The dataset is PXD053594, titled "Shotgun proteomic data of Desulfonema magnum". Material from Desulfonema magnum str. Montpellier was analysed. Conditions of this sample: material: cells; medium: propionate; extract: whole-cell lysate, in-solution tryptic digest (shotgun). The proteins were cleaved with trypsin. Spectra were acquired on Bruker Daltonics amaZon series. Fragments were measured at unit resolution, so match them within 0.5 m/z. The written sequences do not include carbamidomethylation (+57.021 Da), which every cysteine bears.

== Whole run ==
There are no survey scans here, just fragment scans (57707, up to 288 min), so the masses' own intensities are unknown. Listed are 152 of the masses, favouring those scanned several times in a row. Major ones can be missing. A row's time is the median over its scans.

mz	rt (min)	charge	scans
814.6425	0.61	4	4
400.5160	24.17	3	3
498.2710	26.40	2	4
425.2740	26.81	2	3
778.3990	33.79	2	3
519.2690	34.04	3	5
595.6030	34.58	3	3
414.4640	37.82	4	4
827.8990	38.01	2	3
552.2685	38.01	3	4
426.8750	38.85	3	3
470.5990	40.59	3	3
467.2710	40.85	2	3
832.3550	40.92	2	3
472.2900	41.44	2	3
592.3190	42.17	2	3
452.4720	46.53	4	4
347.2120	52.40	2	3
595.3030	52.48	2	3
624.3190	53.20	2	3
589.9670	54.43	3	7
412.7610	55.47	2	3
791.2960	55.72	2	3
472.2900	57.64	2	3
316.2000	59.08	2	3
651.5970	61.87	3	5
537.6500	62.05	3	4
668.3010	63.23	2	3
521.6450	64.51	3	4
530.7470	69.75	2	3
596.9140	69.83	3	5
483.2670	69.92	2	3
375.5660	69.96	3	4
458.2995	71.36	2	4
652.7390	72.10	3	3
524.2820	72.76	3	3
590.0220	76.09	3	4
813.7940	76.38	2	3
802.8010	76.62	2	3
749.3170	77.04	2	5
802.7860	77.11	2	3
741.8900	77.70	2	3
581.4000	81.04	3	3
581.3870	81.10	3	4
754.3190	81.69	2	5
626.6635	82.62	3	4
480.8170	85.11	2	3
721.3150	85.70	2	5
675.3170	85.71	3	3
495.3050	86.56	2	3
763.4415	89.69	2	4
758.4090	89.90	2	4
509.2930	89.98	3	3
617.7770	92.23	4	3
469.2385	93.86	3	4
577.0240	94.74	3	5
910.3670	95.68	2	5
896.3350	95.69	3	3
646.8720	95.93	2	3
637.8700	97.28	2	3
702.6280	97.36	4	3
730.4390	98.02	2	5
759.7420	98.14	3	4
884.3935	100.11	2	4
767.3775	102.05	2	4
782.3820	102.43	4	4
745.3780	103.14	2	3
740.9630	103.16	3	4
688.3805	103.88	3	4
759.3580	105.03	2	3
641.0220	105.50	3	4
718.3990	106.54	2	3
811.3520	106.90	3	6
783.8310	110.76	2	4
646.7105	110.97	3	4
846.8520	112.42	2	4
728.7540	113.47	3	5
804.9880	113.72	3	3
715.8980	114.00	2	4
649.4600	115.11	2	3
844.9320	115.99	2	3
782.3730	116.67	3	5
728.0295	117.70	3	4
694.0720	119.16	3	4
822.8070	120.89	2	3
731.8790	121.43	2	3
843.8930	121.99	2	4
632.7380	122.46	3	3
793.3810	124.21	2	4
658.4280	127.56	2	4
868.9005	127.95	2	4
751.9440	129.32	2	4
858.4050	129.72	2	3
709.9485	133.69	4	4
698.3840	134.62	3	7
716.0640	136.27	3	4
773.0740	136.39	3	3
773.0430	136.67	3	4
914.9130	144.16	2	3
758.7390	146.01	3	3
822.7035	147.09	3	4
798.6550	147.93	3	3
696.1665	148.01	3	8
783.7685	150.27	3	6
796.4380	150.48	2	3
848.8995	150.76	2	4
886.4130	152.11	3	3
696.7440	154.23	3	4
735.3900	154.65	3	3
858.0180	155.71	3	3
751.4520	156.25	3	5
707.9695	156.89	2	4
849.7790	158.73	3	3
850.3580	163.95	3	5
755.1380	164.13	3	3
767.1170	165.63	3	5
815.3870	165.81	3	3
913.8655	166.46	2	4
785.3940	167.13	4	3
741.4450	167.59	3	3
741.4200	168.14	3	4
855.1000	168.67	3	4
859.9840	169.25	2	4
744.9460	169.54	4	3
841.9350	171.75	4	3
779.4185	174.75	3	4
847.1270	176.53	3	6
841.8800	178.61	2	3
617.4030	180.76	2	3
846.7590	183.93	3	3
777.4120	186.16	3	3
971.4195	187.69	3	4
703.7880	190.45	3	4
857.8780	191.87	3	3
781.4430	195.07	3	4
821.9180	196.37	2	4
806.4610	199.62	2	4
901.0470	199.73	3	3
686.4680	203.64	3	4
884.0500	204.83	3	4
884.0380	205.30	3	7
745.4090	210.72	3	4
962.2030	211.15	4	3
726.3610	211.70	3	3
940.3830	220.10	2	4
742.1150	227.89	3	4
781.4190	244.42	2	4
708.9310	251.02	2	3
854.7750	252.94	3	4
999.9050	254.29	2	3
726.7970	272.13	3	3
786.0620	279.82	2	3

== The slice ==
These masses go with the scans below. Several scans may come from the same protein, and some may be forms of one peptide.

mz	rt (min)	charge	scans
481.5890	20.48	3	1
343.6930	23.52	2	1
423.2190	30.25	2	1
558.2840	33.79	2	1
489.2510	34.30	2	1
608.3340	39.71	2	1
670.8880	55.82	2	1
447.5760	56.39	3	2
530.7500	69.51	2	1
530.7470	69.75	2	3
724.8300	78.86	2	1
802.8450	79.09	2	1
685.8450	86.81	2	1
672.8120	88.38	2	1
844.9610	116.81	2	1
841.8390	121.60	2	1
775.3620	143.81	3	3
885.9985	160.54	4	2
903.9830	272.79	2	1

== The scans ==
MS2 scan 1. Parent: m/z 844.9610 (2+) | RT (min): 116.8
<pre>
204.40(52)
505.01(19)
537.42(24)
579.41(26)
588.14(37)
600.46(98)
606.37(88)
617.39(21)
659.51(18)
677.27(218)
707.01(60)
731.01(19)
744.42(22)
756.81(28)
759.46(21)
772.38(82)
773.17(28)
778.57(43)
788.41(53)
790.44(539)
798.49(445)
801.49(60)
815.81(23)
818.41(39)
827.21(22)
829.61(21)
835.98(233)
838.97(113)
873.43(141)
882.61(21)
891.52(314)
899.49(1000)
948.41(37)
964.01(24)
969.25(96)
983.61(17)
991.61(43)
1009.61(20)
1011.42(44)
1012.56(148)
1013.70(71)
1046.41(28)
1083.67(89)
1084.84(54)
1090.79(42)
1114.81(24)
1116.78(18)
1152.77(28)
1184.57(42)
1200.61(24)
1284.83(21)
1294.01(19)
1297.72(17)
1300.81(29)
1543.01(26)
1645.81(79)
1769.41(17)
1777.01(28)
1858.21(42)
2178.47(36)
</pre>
Proposed peptide: YIEVTAITPTPLGEGK (99%)
Fragment ions: y6 at 600.46, y8 at 798.49, y9 at 899.49, y10 at 1012.56, y11 at 1083.67, y12 at 1184.57, y14++ at 707.01, b5 at 606.37, b6 at 677.27, b7 at 790.44, b8 at 891.52, b15 at 1543.01, y9-NH3 at 882.61, b6-H2O at 659.51, b7-H2O at 772.38, b8-H2O at 873.43, prec-H2O++ at 835.98, y10 13C at 1013.70, y11 13C at 1084.84

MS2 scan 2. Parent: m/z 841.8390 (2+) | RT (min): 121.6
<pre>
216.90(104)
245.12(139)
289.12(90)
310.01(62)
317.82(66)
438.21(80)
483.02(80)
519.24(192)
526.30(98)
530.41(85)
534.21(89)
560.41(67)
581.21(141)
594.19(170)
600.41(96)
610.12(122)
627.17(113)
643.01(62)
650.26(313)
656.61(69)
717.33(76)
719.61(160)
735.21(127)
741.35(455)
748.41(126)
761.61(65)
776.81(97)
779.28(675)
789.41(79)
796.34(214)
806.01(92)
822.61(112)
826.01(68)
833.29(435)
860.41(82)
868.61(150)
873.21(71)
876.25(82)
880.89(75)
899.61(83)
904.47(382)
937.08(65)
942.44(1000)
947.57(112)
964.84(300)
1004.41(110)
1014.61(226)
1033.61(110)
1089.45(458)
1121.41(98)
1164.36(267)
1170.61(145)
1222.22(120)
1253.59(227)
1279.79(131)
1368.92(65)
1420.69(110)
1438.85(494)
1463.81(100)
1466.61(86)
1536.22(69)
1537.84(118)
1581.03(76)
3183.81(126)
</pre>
Proposed peptide: IMADYFYEMDDAAK (99%)
Fragment ions: y3 at 289.12, y5 at 519.24, y6 at 650.26, y7 at 779.28, y8 at 942.44, y9 at 1089.45, y10++ at 627.17, y12++ at 719.61, b2 at 245.12, b5 at 594.19, b6 at 741.35, b7 at 904.47, b8 at 1033.61, b9 at 1164.36, prec-H2O++ at 833.29

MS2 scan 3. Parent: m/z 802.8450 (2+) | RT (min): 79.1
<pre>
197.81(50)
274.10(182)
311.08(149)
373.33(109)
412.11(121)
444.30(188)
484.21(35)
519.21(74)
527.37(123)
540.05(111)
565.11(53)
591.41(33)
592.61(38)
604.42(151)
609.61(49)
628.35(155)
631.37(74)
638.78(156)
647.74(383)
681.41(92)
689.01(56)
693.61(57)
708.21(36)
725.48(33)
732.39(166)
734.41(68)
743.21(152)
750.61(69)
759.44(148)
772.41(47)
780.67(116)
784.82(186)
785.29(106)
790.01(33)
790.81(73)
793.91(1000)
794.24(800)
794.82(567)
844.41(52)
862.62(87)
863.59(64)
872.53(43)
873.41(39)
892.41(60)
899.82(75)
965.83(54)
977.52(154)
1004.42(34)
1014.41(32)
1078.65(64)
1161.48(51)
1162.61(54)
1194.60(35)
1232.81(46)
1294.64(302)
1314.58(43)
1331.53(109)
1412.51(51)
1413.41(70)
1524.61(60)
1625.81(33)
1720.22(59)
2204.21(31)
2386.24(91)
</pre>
Proposed peptide: FYTDTDEECAVVR (99%)
Fragment ions: y2 at 274.10, y3 at 373.33, y4 at 444.30, y5 at 604.42, y7 at 862.62, y8 at 977.52, y9 at 1078.65, y9++ at 540.05, y11 at 1294.64, y11++ at 647.74, b2 at 311.08, b3 at 412.11, b4 at 527.37, b5 at 628.35, b6 at 743.21, b7 at 872.53, b9 at 1161.48, b11 at 1331.53, y11-H2O++ at 638.78, b11-NH3 at 1314.58, b12-H2O at 1412.51, prec-H2O++ at 793.91

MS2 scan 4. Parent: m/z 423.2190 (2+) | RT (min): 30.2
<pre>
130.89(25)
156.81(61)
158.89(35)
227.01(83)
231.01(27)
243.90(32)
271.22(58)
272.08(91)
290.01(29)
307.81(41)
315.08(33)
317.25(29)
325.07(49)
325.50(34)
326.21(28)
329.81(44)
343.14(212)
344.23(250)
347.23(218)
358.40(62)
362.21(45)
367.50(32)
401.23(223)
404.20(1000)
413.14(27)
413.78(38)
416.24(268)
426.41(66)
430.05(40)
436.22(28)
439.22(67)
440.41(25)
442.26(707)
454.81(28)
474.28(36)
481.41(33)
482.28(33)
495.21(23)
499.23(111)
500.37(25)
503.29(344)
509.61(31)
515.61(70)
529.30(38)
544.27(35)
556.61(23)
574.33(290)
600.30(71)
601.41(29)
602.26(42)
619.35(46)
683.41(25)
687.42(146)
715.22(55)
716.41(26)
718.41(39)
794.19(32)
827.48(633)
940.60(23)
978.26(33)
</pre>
Proposed peptide: SALAVGGDR (99%)
Fragment ions: y2 at 290.01, y3 at 347.23, y4 at 404.20, y5 at 503.29, y6 at 574.33, y7 at 687.42, y7++ at 344.23, b3 at 272.08, b4 at 343.14, b5 at 442.26, b6 at 499.23, b6 13C at 500.37

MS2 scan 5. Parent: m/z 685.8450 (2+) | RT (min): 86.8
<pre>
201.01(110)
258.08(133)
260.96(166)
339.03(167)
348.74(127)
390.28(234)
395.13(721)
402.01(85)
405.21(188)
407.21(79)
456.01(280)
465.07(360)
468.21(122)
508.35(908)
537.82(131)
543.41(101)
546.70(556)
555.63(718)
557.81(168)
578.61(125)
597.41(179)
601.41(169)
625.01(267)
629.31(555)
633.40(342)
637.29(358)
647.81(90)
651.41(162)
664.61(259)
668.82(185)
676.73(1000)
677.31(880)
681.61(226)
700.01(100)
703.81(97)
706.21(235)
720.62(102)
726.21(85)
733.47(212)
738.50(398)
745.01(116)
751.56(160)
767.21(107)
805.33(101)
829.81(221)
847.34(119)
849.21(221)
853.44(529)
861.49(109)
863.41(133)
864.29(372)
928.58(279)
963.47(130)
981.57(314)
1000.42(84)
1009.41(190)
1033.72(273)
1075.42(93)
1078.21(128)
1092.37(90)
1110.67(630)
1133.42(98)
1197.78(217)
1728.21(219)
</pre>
Proposed peptide: LFEQDTEIGYR (99%)
Fragment ions: y3 at 395.13, y4 at 508.35, y5 at 637.29, y6 at 738.50, y7 at 853.44, y8 at 981.57, y9 at 1110.67, y9++ at 555.63, y10++ at 629.31, b3 at 390.28, b5 at 633.40, b7 at 863.41, y8-H2O at 963.47, prec-H2O++ at 676.73

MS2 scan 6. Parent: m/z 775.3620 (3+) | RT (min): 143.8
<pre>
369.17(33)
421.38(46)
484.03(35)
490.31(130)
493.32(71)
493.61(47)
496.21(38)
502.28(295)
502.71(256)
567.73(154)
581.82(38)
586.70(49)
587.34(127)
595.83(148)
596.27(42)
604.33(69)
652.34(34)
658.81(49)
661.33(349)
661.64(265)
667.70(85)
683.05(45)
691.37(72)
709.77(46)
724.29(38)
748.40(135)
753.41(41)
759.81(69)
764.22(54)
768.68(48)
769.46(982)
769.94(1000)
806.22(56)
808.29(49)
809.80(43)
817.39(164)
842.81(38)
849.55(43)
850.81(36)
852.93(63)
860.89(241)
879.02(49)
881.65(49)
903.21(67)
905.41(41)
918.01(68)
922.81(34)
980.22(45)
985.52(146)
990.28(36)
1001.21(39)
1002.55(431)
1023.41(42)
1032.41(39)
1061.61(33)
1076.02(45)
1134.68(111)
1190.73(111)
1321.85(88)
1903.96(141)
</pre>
Proposed peptide: FLCPCAGAISLMPGTGSNPAFR (99%)
Fragment ions: y4 at 490.31, y5 at 604.33, y6 at 691.37, y7 at 748.40, y8 at 849.55, y10++ at 502.28, y11 at 1134.68, y11++ at 567.73, y13++ at 667.70, y14++ at 724.29, y15++ at 759.81, y19 at 1903.96, y20++ at 1032.41, b3 at 421.38, b11 at 1190.73, b11++ at 595.83, b12++ at 661.33, b16++ at 817.39, b17++ at 860.89, b18++ at 918.01, y10-H2O at 985.52, b12-H2O++ at 652.34, prec-H2O+++ at 769.46

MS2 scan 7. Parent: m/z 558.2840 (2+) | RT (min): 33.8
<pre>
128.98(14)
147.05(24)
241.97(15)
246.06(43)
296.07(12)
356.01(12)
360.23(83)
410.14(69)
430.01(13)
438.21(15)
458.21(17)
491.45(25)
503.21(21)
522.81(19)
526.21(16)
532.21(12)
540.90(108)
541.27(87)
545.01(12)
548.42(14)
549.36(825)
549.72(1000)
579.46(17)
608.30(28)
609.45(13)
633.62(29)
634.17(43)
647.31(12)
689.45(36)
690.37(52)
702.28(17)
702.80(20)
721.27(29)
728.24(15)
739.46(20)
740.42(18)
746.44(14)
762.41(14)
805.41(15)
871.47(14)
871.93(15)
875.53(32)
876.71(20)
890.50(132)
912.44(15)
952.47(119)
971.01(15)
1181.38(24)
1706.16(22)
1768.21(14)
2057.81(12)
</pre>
Proposed peptide: QPSGGPTMNVK (99%)
Fragment ions: y1 at 147.05, y2 at 246.06, y3 at 360.23, y4 at 491.45, y6 at 689.45, y9 at 890.50, b5-NH3 at 410.14, b7-NH3 at 608.30, b8-NH3 at 739.46, b10-NH3 at 952.47, prec-H2O++ at 549.72, b7-NH3 13C at 609.45

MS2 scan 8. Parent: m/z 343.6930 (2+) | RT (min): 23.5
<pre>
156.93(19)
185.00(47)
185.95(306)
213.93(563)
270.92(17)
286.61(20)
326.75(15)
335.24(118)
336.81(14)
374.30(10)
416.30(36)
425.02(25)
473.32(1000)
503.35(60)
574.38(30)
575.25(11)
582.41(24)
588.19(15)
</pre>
Proposed peptide: NVGGALR (90%)
Fragment ions: y4 at 416.30, y5 at 473.32, y6++ at 286.61, b2 at 213.93, a2 at 185.95

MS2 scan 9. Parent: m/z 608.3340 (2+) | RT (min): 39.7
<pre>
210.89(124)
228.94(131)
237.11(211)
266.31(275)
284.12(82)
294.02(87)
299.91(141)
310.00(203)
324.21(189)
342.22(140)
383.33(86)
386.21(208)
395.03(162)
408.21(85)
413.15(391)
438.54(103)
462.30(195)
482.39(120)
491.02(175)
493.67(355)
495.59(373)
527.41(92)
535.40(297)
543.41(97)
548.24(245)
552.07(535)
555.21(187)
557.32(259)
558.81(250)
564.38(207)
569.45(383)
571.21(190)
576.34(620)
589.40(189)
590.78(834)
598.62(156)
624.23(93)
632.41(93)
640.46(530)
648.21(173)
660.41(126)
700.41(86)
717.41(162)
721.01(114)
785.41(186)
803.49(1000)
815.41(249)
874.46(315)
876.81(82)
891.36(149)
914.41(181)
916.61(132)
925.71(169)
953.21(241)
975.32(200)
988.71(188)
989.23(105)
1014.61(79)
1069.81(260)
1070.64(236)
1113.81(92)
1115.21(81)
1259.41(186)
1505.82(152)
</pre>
Proposed peptide: INNAYASVVHK (99%)
Fragment ions: y2 at 284.12, y3 at 383.33, y4 at 482.39, y5 at 569.45, y6 at 640.46, y7 at 803.49, y8 at 874.46, y9 at 988.71, y10++ at 552.07, b3 at 342.22, b4 at 413.15, b5 at 576.34, y2-H2O at 266.31, y7-H2O at 785.41, b3-H2O at 324.21, b7-NH3 at 717.41, b8-H2O at 815.41, b9-H2O at 914.41

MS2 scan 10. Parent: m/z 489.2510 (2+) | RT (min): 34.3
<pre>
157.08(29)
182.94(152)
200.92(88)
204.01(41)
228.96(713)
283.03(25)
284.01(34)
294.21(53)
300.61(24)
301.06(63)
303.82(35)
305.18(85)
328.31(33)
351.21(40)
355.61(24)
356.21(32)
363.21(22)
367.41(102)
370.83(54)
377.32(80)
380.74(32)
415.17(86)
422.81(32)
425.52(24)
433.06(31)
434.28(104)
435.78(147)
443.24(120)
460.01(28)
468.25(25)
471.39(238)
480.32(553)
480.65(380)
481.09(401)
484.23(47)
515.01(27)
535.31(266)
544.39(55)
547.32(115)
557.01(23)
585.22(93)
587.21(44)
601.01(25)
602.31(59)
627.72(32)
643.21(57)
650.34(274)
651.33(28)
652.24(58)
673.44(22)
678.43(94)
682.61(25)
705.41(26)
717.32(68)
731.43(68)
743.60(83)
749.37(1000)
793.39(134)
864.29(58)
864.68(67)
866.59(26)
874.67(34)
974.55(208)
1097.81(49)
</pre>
Proposed peptide: IDVDTETGK (99%)
Fragment ions: y3 at 305.18, y4 at 434.28, y5 at 535.31, y6 at 650.34, y7 at 749.37, b2 at 228.96, b3 at 328.31, b4 at 443.24, b5 at 544.39, b6 at 673.44, y7-H2O at 731.43, prec-H2O++ at 480.32, y6 13C at 651.33

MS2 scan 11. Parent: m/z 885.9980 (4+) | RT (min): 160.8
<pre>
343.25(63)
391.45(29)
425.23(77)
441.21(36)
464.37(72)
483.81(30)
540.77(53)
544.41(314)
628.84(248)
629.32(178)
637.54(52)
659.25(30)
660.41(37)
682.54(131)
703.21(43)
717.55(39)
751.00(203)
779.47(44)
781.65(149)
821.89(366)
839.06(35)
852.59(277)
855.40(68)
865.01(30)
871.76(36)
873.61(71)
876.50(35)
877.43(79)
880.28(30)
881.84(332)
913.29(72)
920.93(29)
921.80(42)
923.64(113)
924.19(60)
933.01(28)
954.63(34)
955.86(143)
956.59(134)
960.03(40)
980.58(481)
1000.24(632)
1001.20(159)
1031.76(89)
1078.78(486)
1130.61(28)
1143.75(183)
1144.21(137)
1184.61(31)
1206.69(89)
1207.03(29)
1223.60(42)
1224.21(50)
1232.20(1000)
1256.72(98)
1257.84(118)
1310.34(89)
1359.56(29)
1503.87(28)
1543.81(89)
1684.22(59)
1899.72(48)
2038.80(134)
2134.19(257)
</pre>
Proposed peptide: RADILIVAAGVPDLVKPEWIKPGACVIDVGVNR (99%)
Fragment ions: y5 at 544.41, y8 at 871.76, y9 at 1031.76, y12 at 1256.72, y12++ at 628.84, y17++ at 955.86, y20+++ at 751.00, y22+++ at 821.89, y24+++ at 873.61, y29++ at 1543.81, b3 at 343.25, b6 at 682.54, b7 at 781.65, b7++ at 391.45, b8 at 852.59, b9 at 923.64, b10 at 980.58, b14++ at 703.21, b15 at 1503.87, b17++ at 865.01, b28+++ at 1000.24, prec-H2O++++ at 881.84

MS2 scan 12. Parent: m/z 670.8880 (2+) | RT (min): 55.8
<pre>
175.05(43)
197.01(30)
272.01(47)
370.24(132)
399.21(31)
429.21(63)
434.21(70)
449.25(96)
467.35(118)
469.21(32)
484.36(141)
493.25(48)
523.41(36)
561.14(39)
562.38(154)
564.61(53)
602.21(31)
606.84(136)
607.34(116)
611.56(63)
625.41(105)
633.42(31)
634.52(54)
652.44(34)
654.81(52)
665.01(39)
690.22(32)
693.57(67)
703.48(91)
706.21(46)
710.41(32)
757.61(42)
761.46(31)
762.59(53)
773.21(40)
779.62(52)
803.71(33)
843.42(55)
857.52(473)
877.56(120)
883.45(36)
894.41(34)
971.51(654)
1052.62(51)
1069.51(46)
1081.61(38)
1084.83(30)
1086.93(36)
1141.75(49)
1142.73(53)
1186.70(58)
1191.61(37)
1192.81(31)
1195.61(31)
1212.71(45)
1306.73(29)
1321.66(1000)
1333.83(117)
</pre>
Proposed peptide: KAGINPVVCINR (99%)
Fragment ions: y1 at 175.05, y4 at 562.38, y7 at 857.52, y8 at 971.51, y10 at 1141.75, y11 at 1212.71, y11++ at 606.84, b4 at 370.24, b5 at 484.36, b8 at 779.62, b10 at 1052.62, y11-NH3 at 1195.61, b5-NH3 at 467.35, b8-H2O at 761.46, b8-NH3 at 762.59, a7 at 652.44

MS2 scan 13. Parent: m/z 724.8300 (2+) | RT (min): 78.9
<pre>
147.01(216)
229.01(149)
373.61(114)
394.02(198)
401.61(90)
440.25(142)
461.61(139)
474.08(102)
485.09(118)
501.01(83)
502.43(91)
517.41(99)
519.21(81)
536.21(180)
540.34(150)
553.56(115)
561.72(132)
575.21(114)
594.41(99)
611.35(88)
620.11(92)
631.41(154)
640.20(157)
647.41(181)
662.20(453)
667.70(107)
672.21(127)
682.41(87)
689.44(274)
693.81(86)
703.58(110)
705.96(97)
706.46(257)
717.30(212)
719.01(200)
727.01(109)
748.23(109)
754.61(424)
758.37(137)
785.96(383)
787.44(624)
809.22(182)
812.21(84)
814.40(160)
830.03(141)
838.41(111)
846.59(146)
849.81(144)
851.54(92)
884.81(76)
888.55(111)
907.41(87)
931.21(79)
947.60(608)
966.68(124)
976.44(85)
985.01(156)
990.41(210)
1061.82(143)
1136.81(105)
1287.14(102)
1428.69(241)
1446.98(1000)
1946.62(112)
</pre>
Proposed peptide: GGGGCICPESTLLK (90%)
Fragment ions: y1 at 147.01, y7 at 787.44, y8 at 947.60, y12++ at 667.70, b4 at 229.01, b7 at 662.20

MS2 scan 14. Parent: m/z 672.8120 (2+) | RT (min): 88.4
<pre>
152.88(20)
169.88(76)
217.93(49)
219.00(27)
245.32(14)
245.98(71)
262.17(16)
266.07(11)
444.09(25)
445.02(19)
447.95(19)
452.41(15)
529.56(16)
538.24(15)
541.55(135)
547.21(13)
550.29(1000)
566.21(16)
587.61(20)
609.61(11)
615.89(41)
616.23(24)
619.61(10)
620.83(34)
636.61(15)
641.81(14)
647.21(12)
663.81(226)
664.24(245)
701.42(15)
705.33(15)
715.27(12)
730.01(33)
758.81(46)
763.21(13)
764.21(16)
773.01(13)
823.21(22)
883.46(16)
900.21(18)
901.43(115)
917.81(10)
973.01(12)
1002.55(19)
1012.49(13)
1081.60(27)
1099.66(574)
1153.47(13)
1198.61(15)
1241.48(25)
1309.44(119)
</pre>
Proposed peptide: NMPTPEQWVDK (99%)
Fragment ions: y7 at 901.43, y9 at 1099.66, y9++ at 550.29, y10++ at 615.89, b2 at 245.98, b4 at 444.09, y9-H2O at 1081.60, a2 at 217.93, y9-H2O++ or b5 at 541.55, prec-H2O++ at 663.81

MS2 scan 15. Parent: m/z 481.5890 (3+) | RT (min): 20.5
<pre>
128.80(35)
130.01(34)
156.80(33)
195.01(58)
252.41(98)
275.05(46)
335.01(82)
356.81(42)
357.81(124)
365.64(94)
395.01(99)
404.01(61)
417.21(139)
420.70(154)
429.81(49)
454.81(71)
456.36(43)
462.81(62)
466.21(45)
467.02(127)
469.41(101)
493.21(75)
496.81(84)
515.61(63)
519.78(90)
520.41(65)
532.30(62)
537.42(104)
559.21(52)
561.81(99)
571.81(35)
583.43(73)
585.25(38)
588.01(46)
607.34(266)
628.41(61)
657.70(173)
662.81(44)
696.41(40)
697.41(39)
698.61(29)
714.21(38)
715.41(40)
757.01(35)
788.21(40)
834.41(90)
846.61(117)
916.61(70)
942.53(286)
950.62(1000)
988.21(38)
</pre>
Proposed peptide: KTPEEEPEVEKK (99%)
Fragment ions: y4++ at 252.41, y6++ at 365.64, y7++ at 429.81, y10++ at 607.34, y11++ at 657.70, b4 at 456.36, b5 at 585.25, b6 at 714.21, b6++ at 357.81, b9++ at 520.41, y7-H2O++ at 420.70, b6-H2O at 696.41

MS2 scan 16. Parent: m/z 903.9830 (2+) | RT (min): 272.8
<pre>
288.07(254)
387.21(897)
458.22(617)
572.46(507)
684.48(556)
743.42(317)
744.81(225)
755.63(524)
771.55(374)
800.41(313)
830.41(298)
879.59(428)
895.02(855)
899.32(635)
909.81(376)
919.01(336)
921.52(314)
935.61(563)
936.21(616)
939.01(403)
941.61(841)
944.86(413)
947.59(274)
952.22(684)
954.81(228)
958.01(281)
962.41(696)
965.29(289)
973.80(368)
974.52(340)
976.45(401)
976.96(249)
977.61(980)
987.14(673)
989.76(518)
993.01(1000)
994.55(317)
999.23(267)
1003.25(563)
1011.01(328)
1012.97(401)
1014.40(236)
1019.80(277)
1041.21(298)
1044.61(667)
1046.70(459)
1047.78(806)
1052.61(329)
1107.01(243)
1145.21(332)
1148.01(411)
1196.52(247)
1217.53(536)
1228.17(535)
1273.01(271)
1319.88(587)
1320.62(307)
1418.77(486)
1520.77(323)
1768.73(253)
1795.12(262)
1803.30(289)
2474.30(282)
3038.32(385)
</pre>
Proposed peptide: FGIAVGSECMAILAVIR (99%)
Fragment ions: y2 at 288.07, y3 at 387.21, y4 at 458.22, y6 at 684.48, y7 at 755.63, y9 at 1046.70, y12 at 1319.88, y13 at 1418.77, y16++ at 830.41, b9 at 921.52, b10 at 1052.61, b8-H2O at 743.42, prec-H2O++ at 895.02

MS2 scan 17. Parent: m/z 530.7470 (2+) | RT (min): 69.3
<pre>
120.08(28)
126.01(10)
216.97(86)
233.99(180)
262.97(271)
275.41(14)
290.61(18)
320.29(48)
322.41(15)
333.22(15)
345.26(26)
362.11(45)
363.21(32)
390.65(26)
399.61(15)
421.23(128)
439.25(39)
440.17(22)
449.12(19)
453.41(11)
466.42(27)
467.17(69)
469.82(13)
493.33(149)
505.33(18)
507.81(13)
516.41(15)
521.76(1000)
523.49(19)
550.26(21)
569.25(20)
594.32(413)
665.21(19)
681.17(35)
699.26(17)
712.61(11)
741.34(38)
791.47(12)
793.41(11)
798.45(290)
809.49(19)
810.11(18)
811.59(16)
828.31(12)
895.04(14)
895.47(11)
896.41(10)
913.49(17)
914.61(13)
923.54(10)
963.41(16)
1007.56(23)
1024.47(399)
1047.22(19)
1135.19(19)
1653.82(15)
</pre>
Proposed peptide: FDGFTMQSK (99%)
Fragment ions: y2 at 233.99, y3 at 362.11, y4 at 493.33, y5 at 594.32, y6 at 741.34, y7 at 798.45, b2 at 262.97, b3 at 320.29, b4 at 467.17, y2-NH3 at 216.97, y3-NH3 at 345.26, y7-H2O++ at 390.65, b5-H2O at 550.26, b6-H2O at 681.17, a4 at 439.25, prec-H2O++ at 521.76

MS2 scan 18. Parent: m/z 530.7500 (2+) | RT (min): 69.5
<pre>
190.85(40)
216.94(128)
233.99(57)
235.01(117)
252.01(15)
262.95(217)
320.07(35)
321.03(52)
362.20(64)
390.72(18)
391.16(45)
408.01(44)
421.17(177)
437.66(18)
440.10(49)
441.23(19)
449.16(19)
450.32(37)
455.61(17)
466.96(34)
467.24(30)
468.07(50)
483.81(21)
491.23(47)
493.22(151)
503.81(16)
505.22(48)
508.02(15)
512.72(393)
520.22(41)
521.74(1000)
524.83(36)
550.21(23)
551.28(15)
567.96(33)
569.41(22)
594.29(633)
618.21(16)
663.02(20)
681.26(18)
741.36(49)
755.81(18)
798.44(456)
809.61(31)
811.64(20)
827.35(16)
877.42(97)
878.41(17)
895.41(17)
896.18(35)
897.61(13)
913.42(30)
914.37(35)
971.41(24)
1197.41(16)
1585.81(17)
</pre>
Same precursor as scan 17 and at about the same time. The peaks in common include that scan's b2, b3, b4, y3, y4, y5, y6 and y7.
Proposed peptide: FDGFTMQSK (99%)
Fragment ions: y3 at 362.20, y4 at 493.22, y5 at 594.29, y6 at 741.36, y7 at 798.44, y8 at 913.42, b2 at 262.95, b3 at 320.07, b4 at 467.24, b7 at 827.35, b8 at 914.37, y8-H2O at 895.41, b4-H2O at 449.16, b5-H2O at 550.21, b6-H2O at 681.26, a2 at 235.01, prec-H2O++ at 521.74

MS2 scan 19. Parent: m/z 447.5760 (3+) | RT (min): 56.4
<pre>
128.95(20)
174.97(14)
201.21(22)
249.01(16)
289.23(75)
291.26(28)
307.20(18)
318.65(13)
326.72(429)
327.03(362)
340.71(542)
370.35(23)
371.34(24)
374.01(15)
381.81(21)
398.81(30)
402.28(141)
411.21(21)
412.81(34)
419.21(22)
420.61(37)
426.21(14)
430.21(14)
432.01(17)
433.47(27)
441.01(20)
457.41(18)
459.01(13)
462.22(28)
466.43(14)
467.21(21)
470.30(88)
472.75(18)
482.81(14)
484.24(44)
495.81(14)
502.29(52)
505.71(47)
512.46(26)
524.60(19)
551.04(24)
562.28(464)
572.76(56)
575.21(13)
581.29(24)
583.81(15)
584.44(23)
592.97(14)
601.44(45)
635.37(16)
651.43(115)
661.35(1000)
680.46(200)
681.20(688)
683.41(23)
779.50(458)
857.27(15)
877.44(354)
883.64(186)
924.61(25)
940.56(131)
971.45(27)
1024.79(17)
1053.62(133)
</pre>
Same neutral mass as scan 12, in a different charge state. Recurring here: that scan's b4, b5, b8, y4 and y8.
Proposed peptide: KAGINPVVCINR (99%)
Fragment ions: y2 at 289.23, y3 at 402.28, y4 at 562.28, y5 at 661.35, y8 at 971.45, b4 at 370.35, b5 at 484.24, b6 at 581.29, b6++ at 291.26, b7 at 680.46, b7++ at 340.71, b8 at 779.50, b9++ at 470.30, b5-NH3 at 467.21

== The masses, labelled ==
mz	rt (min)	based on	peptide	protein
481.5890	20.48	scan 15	KTPEEEPEVEKK	Uncharacterized protein (A0A975BND6)
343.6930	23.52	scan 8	NVGGALR	fhs
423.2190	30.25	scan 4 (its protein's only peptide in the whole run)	SALAVGGDR	etfB1 (rests on one peptide)
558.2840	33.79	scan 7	QPSGGPTMNVK	fhs
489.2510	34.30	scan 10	IDVDTETGK	fhs
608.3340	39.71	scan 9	INNAYASVVHK	Two component system response regulator, CBS domain-containing (A0A975BQ36)
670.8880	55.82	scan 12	KAGINPVVCINR	fhs
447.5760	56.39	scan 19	KAGINPVVCINR	fhs
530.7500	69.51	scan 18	FDGFTMQSK	fhs
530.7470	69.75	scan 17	FDGFTMQSK	fhs
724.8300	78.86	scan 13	GGGGCICPESTLLK	Cobyrinic acid ac-diamide synthase (A0A975GQX1)
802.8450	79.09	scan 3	FYTDTDEECAVVR	fhs
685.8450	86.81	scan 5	LFEQDTEIGYR	Cyclic nucleotide-binding domain-containing protein (A0A975BL31)
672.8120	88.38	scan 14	NMPTPEQWVDK	fhs
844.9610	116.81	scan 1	YIEVTAITPTPLGEGK	fhs
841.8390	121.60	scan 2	IMADYFYEMDDAAK	2-hydroxyglutaryl-CoA dehydratase, D-component (A0A975GME0)
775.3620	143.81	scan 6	FLCPCAGAISLMPGTGSNPAFR	fhs
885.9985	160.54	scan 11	RADILIVAAGVPDLVKPEWIKPGACVIDVGVNR	folD
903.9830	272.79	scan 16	FGIAVGSECMAILAVIR	fhs

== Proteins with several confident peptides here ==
- Scans 1, 3, 6, 7, 8, 10, 12, 14, 16, 17, 18 and 19: 10 peptides of Formate-tetrahydrofolate ligase (fhs, A0A975BTN9). These scans cover residues 20-30, 64-79, 96-113, 207-232, 399-423, 551-572 and 574-582 of its 587 residues.